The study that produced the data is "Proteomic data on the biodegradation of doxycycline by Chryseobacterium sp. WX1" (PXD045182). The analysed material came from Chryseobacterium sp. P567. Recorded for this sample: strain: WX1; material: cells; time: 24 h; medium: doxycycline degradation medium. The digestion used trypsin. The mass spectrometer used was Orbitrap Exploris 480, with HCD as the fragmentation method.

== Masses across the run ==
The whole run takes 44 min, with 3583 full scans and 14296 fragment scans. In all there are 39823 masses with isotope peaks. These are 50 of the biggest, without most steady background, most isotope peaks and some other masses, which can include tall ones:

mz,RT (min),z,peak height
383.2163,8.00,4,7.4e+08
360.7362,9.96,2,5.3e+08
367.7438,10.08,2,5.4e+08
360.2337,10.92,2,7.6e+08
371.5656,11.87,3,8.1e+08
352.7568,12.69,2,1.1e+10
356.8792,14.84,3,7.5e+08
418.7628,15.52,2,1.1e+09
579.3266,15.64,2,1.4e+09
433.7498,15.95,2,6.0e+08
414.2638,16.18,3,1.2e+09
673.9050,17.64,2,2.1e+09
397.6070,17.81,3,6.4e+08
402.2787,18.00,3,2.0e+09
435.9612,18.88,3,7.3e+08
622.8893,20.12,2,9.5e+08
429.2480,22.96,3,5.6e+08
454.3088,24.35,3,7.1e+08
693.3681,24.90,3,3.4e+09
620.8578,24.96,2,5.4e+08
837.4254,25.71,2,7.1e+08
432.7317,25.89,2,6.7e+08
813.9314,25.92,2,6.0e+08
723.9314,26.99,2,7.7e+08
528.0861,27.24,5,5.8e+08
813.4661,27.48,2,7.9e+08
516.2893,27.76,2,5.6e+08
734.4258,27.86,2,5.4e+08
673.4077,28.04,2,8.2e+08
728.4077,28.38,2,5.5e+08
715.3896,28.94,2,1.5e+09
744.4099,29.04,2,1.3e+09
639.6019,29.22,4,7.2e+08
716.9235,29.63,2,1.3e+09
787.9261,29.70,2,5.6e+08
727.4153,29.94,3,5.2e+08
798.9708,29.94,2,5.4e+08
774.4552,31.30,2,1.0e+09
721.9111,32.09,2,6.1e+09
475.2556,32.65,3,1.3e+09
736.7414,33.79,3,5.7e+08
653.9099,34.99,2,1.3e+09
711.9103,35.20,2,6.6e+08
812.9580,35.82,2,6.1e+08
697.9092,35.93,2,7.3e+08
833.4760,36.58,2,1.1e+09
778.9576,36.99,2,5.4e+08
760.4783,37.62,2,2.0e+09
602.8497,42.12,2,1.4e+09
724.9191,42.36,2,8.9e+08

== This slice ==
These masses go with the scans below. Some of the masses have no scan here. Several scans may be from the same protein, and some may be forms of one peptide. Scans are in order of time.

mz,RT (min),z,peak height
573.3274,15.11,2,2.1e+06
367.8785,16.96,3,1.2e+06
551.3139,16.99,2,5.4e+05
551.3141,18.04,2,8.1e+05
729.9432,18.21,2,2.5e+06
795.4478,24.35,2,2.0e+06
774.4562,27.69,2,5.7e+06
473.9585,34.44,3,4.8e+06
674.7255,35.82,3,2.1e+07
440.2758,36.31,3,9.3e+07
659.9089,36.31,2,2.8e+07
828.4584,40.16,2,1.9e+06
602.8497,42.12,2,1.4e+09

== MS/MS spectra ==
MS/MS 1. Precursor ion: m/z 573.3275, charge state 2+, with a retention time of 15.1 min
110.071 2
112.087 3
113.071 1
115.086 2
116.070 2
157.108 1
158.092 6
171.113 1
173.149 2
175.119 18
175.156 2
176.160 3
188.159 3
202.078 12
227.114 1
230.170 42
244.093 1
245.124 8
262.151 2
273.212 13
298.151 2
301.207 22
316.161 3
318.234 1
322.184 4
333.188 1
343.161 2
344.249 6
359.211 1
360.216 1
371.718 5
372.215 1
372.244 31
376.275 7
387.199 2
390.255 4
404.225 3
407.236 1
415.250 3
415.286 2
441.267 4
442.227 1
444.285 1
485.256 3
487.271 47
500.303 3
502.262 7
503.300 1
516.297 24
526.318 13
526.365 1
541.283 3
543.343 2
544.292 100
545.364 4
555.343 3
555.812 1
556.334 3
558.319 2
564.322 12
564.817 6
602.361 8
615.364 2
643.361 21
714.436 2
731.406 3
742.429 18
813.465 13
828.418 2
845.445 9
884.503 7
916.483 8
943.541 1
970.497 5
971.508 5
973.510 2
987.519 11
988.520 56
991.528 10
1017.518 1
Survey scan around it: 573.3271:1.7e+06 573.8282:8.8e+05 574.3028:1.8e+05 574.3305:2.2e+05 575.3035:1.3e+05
Shortlist:
#1 [TMT6plex]-ANEVVAASR: 0.99
Source protein: Small ribosomal subunit protein uS7 (rpsG, A0A1Z3W7D7, Chryseobacterium indologenes)
Annotated peaks:
- Imm-R-NH3, 112.087
- y1-H2O, 157.108
- y1-NH3, 158.092
- int VA, 171.113
- y1, 175.119
- whole tag, 230.170
- int NE, 244.093
- y2-NH3, 245.124
- y2, 262.151
- a1, 273.212
- b1, 301.207
- y3-NH3, 316.161
- y3, 333.188
- int NEV, 343.161
- y4-NH3, 387.199
- y4, 404.225
- b2, 415.250
- int NEVV, 442.227
- a3, 516.297
- b3, 544.292
- precursor-H2O^2, 564.322
- precursor-NH3^2, 564.817
- y6, 602.361
- a4, 615.364
- b4, 643.361
- a5, 714.436
- y7, 731.406
- b5, 742.429
- b6, 813.465
- y8-NH3, 828.418
- y8, 845.445
- b7, 884.503

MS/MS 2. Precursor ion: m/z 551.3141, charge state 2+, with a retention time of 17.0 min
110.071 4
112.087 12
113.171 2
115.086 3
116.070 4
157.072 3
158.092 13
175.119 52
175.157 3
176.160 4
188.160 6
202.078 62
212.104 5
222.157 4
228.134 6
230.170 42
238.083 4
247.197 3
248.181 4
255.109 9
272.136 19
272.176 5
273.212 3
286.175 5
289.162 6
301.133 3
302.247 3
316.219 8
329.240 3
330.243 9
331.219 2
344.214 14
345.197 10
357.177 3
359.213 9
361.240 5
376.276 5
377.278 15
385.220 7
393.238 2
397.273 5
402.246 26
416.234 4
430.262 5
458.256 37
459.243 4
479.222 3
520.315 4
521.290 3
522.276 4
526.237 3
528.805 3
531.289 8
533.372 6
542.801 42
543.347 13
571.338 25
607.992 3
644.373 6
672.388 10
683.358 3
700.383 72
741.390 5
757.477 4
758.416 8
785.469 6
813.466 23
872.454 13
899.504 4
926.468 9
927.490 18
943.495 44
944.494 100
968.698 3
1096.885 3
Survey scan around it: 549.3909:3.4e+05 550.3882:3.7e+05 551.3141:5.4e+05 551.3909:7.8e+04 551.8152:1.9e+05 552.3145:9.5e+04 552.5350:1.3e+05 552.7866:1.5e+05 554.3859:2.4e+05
Shortlist:
#1 [TMT6plex]-NNIELNR: 0.95
Source protein: Large ribosomal subunit protein bL20 (rplT, A0A1Z3W0L1, Chryseobacterium indologenes)
Annotated peaks:
- Imm-R-NH3, 112.087
- y1-NH3, 158.092
- y1, 175.119
- int NI, 228.134
- whole tag, 230.170
- y2-NH3, 272.136
- y2, 289.162
- a1, 316.219
- b1, 344.214
- int NIE, 357.177
- y3-NH3, 385.220
- y3, 402.246
- a2, 430.262
- b2, 458.256
- y4, 531.289
- precursor-NH3^2, 542.801
- a3, 543.347
- b3, 571.338
- y5, 644.373
- a4, 672.388
- b4-NH3, 683.358
- b4, 700.383
- y6-NH3, 741.390
- y6, 758.416
- a5, 785.469
- b5, 813.466

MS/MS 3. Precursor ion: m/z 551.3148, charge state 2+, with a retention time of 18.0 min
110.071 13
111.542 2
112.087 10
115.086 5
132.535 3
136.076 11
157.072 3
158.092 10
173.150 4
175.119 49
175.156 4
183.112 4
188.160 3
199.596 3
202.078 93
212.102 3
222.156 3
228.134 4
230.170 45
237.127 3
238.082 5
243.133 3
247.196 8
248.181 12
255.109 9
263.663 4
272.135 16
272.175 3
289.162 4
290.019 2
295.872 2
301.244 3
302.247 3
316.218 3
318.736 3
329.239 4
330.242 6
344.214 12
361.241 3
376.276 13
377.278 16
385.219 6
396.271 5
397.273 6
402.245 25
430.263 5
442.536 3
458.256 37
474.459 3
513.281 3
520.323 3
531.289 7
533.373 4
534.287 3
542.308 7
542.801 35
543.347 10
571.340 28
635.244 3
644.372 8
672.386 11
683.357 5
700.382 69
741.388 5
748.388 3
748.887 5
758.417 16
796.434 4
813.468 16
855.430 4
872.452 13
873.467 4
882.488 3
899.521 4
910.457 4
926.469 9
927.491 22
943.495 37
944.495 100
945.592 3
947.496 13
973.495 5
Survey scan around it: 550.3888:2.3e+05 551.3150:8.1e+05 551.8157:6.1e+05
The same precursor as scan 2. The peaks in common include scan 2's b4, b5, y1, y2, y3, y4, y5 and y6.
Shortlist:
#1 [TMT6plex]-NNIELNR: 0.95
Source protein: Large ribosomal subunit protein bL20 (rplT, A0A1Z3W0L1, Chryseobacterium indologenes)
Annotated peaks:
- Imm-R-NH3, 112.087
- y1-NH3, 158.092
- y1, 175.119
- int NI, 228.134
- whole tag, 230.170
- int IE, 243.133
- y2-NH3, 272.135
- y2, 289.162
- a1, 316.218
- b1, 344.214
- y3-NH3, 385.219
- y3, 402.245
- a2, 430.263
- b2, 458.256
- y4-H2O, 513.281
- y4, 531.289
- precursor-H2O^2, 542.308
- precursor-NH3^2, 542.801
- a3, 543.347
- b3, 571.340
- y5, 644.372
- a4, 672.386
- b4-NH3, 683.357
- b4, 700.382
- y6-NH3, 741.388
- y6, 758.417
- b5-NH3, 796.434
- b5, 813.468

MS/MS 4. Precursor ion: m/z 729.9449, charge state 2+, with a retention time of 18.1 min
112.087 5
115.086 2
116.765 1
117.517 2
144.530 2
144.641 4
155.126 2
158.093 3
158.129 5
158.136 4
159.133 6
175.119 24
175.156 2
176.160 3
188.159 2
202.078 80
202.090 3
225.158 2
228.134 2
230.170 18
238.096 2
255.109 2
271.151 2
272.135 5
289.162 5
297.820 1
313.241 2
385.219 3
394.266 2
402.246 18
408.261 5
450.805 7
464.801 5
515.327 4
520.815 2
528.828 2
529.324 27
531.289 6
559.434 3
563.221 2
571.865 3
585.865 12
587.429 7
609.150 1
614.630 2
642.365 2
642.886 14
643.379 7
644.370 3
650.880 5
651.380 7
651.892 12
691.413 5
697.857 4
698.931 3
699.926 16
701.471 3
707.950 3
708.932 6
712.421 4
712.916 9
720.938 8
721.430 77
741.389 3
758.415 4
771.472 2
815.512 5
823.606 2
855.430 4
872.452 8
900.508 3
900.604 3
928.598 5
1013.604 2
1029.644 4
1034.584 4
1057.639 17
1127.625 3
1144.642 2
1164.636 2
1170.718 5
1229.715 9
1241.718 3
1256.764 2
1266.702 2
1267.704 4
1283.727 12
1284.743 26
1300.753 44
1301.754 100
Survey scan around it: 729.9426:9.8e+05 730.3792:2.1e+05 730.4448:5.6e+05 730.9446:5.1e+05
Against scan 3, the neutral mass is about 357.26 Da heavier. Recurring here: scan 3's y1, y2, y3, y4, y5 and y6. Moved by the same mass: scan 3's b1 to 701.471 (b2 here), b2 to 815.512 (b3 here), b3 to 928.598 (b4 here), b4 to 1057.639 (b5 here), b5 to 1170.718 (b6 here).
Shortlist:
#1 [TMT6plex]-K[TMT6plex]NNIELNR: 0.99
Source protein: Large ribosomal subunit protein bL20 (rplT, A0A1Z3W0L1, Chryseobacterium indologenes)
Annotated peaks:
- Imm-R-NH3, 112.087
- y1-NH3, 158.093
- y1, 175.119
- whole tag, 230.170
- y2-H2O, 271.151
- y2-NH3, 272.135
- y2, 289.162
- y3-NH3, 385.219
- y3, 402.246
- b4^2, 464.801
- b5-NH3^2, 520.815
- b5^2, 529.324
- y4, 531.289
- a1, 559.434
- b6^2, 585.865
- b1, 587.429
- b7^2, 642.886
- y5, 644.370
- b2, 701.471
- precursor-H2O^2, 720.938
- precursor-NH3^2, 721.430
- y6-NH3, 741.389
- y6, 758.415
- b3, 815.512
- y7-NH3, 855.430
- y7, 872.452
- a4, 900.604
- b4, 928.598
- a5, 1029.644
- b5, 1057.639
- b6, 1170.718

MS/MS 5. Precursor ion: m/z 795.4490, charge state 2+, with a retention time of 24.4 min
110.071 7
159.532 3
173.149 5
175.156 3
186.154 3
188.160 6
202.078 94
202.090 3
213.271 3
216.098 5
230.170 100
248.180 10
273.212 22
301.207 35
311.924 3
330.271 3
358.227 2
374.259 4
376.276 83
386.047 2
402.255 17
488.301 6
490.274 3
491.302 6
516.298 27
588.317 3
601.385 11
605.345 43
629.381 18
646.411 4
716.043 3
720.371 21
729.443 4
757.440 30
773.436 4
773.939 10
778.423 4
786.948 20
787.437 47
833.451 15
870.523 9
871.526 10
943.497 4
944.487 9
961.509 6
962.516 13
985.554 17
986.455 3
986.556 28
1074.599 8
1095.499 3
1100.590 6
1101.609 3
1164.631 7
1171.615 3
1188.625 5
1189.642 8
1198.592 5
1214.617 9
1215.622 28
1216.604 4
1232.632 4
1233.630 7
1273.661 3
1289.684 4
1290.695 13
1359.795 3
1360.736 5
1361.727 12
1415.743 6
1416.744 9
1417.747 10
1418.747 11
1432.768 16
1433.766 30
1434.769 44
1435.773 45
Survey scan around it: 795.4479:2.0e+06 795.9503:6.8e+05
Shortlist:
#1 [TMT6plex]-ATNLQIDNDK[TMT6plex]: 0.99
Source protein: Uncharacterized protein (EU348_04485, A0A411DJB3, Chryseobacterium indologenes)
Annotated peaks:
- whole tag, 230.170
- a1, 273.212
- b1, 301.207
- a2, 374.259
- y1, 376.276
- b2, 402.255
- a3, 488.301
- y2, 491.302
- b3, 516.298
- y3-NH3, 588.317
- a4, 601.385
- y3, 605.345
- b4, 629.381
- y4, 720.371
- a5, 729.443
- b5, 757.440
- y5, 833.451
- b6, 870.523
- b6 isotope, 871.526
- y6-H2O, 943.497
- y6-NH3, 944.487
- y6, 961.509
- b7, 985.554
- y7, 1074.599
- y8-NH3, 1171.615
- b9, 1214.617
- y9, 1289.684

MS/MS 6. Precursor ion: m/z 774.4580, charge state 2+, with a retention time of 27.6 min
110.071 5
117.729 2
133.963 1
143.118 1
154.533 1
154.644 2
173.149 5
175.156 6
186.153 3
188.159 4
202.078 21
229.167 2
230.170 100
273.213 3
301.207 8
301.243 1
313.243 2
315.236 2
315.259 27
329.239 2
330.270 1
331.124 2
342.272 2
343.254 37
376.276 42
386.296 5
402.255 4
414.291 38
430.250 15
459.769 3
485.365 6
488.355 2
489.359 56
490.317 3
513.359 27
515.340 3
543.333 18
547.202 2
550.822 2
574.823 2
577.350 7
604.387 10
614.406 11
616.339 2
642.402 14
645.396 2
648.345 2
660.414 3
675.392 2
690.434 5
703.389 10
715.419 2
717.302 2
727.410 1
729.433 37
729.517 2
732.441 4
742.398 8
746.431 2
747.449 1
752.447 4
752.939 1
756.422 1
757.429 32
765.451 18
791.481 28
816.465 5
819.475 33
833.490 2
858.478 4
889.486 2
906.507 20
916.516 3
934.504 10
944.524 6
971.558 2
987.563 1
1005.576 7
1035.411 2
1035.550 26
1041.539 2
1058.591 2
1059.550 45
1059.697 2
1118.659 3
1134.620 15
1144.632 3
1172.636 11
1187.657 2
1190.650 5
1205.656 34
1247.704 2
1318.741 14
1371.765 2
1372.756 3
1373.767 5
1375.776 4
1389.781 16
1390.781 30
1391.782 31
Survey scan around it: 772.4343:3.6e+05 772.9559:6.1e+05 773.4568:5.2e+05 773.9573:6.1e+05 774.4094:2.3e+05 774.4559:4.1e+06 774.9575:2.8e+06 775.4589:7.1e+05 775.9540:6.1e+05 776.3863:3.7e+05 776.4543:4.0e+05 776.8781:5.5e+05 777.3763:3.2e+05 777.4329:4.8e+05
Shortlist:
#1 [TMT6plex]-IAVTDSQDIK[TMT6plex]: 0.99
Source protein: MgtC/SapB family protein (EU348_11785, A0A411DNF6, Chryseobacterium indologenes)
Annotated peaks:
- whole tag, 230.170
- a1, 315.259
- int DSQ, 331.124
- b1, 343.254
- y1, 376.276
- a2, 386.296
- b2, 414.291
- a3, 485.365
- y2, 489.359
- b3, 513.359
- y3, 604.387
- b4, 614.406
- y4-NH3, 715.419
- b5, 729.433
- y4, 732.441
- precursor-H2O^2, 765.451
- b6, 816.465
- y5, 819.475
- y6, 934.504
- b7, 944.524
- y7, 1035.550
- b8-H2O, 1041.539
- b8, 1059.550
- y8, 1134.620
- a9, 1144.632
- b9, 1172.636
- y9, 1205.656

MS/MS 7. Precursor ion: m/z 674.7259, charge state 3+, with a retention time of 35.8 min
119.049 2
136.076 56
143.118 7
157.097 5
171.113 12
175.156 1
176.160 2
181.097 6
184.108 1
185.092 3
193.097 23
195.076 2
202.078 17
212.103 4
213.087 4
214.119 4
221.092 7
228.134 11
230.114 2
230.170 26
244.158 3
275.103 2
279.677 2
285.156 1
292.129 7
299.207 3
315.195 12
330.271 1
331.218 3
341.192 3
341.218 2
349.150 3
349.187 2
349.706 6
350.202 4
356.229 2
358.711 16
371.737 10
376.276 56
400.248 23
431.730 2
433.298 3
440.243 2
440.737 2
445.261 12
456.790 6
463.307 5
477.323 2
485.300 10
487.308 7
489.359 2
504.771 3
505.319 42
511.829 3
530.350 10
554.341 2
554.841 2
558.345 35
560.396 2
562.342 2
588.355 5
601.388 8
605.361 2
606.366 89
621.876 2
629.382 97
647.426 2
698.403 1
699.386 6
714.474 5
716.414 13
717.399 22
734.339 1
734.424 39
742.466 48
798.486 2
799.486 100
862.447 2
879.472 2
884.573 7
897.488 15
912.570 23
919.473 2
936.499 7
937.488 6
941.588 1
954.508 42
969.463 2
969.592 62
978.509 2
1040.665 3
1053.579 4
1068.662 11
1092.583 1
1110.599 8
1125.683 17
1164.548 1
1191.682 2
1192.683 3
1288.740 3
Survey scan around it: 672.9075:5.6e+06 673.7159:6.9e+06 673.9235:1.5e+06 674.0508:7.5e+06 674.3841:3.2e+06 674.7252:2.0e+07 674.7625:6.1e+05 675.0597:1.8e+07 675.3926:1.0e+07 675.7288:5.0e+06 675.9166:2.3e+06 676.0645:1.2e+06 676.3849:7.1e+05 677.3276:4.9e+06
Shortlist:
#1 [TMT6plex]-TNLAIGLGVGYQTEK[TMT6plex]: 0.99
Source protein: Porin family protein (EU348_02495, A0A411DI92, Chryseobacterium indologenes)
Annotated peaks:
- Imm-Y, 136.076
- int IG-CO, 143.118
- int GV, 157.097
- int IG, 171.113
- int GY-CO, 193.097
- int QT-H2O, 212.103
- int GVG, 214.119
- int GY, 221.092
- int NL, 228.134
- int QT, 230.114
- whole tag, 230.170
- y2-H2O^2, 244.158
- int YQ, 292.129
- b1, 331.218
- int IGLG, 341.218
- int GYQ, 349.150
- y4-H2O^2, 358.711
- y1, 376.276
- y5-H2O^2, 440.243
- y5-NH3^2, 440.737
- b2, 445.261
- y2-H2O, 487.308
- y2, 505.319
- a3, 530.350
- b3, 558.345
- y3-H2O, 588.355
- a4, 601.388
- y3, 606.366
- b4, 629.382
- a5, 714.474
- y4-H2O, 716.414
- y4-NH3, 717.399
- y4, 734.424
- b5, 742.466
- b6, 799.486
- y5-H2O, 879.472
- a7, 884.573
- y5, 897.488
- b7, 912.570
- y6-H2O, 936.499
- y6-NH3, 937.488
- y6, 954.508
- b8, 969.592
- a9, 1040.665
- y7, 1053.579
- b9, 1068.662
- y8-H2O, 1092.583
- y8, 1110.599
- b10, 1125.683
- b11, 1288.740

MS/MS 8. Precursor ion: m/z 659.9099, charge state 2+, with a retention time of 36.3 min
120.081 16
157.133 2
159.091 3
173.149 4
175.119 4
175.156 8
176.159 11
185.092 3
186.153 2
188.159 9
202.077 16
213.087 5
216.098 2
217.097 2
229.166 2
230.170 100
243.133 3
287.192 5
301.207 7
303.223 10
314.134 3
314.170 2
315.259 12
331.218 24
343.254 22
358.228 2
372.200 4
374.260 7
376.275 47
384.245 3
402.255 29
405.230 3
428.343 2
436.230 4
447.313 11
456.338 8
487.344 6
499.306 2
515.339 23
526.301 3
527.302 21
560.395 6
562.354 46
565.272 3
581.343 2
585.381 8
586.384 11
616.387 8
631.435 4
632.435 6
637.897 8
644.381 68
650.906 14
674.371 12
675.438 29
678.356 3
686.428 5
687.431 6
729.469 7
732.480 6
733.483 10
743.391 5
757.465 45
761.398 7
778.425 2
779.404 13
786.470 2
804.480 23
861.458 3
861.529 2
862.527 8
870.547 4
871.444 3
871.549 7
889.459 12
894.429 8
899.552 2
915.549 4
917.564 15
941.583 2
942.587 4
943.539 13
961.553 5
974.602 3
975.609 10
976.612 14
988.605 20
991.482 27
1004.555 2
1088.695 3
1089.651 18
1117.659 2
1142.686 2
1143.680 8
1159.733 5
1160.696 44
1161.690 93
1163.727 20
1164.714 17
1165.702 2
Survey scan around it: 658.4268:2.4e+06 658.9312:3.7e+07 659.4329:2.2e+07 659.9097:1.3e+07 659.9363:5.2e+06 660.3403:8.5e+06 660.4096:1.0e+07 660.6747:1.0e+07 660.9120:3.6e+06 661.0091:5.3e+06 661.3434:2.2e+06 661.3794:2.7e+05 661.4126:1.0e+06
Shortlist:
#1 [TMT6plex]-TALEIWK[TMT6plex]: 0.99
Source protein: Small ribosomal subunit protein uS7 (rpsG, A0A1Z3W7D7, Chryseobacterium indologenes)
Annotated peaks:
- Imm-W, 159.091
- whole tag, 230.170
- a1, 303.223
- int ALE, 314.170
- b1, 331.218
- a2, 374.260
- y1, 376.275
- b2-H2O, 384.245
- b2, 402.255
- a3, 487.344
- b3, 515.339
- y2, 562.354
- a4, 616.387
- b4, 644.381
- precursor-H2O^2, 650.906
- y3, 675.438
- a5, 729.469
- b5, 757.465
- y4-H2O, 786.470
- y4, 804.480
- y5-H2O, 899.552
- a6, 915.549
- y5, 917.564
- b6, 943.539
- y6, 988.605

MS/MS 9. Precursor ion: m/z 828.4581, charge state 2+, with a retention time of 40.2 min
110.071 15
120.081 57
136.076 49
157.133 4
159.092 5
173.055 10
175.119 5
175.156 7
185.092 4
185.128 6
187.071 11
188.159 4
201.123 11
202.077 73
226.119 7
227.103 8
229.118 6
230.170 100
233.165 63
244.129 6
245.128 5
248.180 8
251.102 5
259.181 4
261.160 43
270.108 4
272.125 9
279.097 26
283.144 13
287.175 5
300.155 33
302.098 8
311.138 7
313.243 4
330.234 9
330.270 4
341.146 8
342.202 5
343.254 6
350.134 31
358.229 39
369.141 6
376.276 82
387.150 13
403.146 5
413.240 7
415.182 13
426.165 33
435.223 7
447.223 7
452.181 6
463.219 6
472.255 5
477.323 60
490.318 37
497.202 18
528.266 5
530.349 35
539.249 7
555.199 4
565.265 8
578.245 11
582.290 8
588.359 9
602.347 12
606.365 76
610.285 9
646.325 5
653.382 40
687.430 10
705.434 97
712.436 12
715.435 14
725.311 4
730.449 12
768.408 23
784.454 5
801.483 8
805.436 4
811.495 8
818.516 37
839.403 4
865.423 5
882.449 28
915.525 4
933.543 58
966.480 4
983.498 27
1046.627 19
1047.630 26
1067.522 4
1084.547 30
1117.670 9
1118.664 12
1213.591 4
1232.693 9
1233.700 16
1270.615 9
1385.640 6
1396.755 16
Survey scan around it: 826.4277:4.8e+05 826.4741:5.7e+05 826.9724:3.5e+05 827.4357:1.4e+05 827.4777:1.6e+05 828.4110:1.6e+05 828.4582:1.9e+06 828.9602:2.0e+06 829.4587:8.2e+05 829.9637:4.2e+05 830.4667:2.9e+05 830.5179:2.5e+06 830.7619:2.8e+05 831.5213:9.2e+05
Shortlist:
#1 IFYDALDIVETK[TMT6plex]: 0.99
Source protein: Small ribosomal subunit protein uS7 (rpsG, A0A1Z3W7D7, Chryseobacterium indologenes)
Annotated peaks:
- Imm-F, 120.081
- Imm-Y, 136.076
- whole tag, 230.170
- a2, 233.165
- b2, 261.160
- int DAL, 300.155
- int LDI, 342.202
- int YDA, 350.134
- y1, 376.276
- int ALDI, 413.240
- int DALD, 415.182
- int FYD, 426.165
- int YDAL, 463.219
- y2, 477.323
- int FYDA, 497.202
- b4, 539.249
- a5, 582.290
- y3-H2O, 588.359
- y3, 606.365
- b5, 610.285
- y4-H2O, 687.430
- y4, 705.434
- y5-NH3, 801.483
- y5, 818.516
- y6, 933.543
- y7, 1046.627
- y8, 1117.670
- y8 isotope, 1118.664
- y9, 1232.693

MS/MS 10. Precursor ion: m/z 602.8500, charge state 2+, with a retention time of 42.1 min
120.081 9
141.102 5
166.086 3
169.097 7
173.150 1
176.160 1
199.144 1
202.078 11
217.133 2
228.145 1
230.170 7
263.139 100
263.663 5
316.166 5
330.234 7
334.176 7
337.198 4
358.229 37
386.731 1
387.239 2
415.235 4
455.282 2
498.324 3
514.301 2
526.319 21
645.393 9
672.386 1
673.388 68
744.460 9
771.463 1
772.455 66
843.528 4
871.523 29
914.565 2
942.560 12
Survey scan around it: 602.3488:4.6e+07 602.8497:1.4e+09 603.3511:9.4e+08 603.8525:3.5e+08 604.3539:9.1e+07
Shortlist:
#1 [TMT6plex]-QPAFVVAPF: 0.99
Source protein: Porin family protein (EU348_02495, A0A411DI92, Chryseobacterium indologenes)
Annotated peaks:
- Imm-F, 120.081
- int PA-CO, 141.102
- y1, 166.086
- int PA, 169.097
- int VV, 199.144
- whole tag, 230.170
- y2, 263.139
- y3-H2O, 316.166
- a1, 330.234
- y3, 334.176
- b1, 358.229
- y4-H2O, 415.235
- b2, 455.282
- a3, 498.324
- int PAFVV, 514.301
- b3, 526.319
- a4, 645.393
- b4, 673.388
- a5, 744.460
- b5, 772.455
- a6, 843.528
- b6, 871.523
- a7, 914.565
- b7, 942.560

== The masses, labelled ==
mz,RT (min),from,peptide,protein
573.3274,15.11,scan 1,[TMT6plex]-ANEVVAASR,rpsG
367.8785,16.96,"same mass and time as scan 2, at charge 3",[TMT6plex]-NNIELNR,rplT
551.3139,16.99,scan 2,[TMT6plex]-NNIELNR,rplT
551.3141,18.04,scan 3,[TMT6plex]-NNIELNR,rplT
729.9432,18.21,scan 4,[TMT6plex]-K[TMT6plex]NNIELNR,rplT
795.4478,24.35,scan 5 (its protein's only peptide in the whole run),[TMT6plex]-ATNLQIDNDK[TMT6plex],Uncharacterized protein (A0A411DJB3) (rests on one peptide)
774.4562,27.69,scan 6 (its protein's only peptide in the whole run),[TMT6plex]-IAVTDSQDIK[TMT6plex],MgtC/SapB family protein (A0A411DNF6) (rests on one peptide)
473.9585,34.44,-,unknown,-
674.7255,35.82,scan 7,[TMT6plex]-TNLAIGLGVGYQTEK[TMT6plex],Porin family protein (A0A411DI92)
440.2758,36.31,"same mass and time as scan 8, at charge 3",[TMT6plex]-TALEIWK[TMT6plex],rpsG
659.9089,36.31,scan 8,[TMT6plex]-TALEIWK[TMT6plex],rpsG
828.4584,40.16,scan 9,IFYDALDIVETK[TMT6plex],rpsG
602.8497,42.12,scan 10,[TMT6plex]-QPAFVVAPF,Porin family protein (A0A411DI92)

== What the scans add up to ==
- Scans 1, 8 and 9: 3 peptides of Small ribosomal subunit protein uS7 (rpsG, A0A1Z3W7D7, Chryseobacterium indologenes). These scans cover residues 41-52, 59-65 and 123-131 of its 158 residues.
- Scans 2, 3 and 4: 2 peptides of Large ribosomal subunit protein bL20 (rplT, A0A1Z3W0L1, Chryseobacterium indologenes). These scans cover residues 85-92 of its 114 residues.
- Scans 7 and 10: 2 peptides of Porin family protein (EU348_02495, A0A411DI92, Chryseobacterium indologenes). These scans cover residues 60-74 and 96-104 of its 218 residues.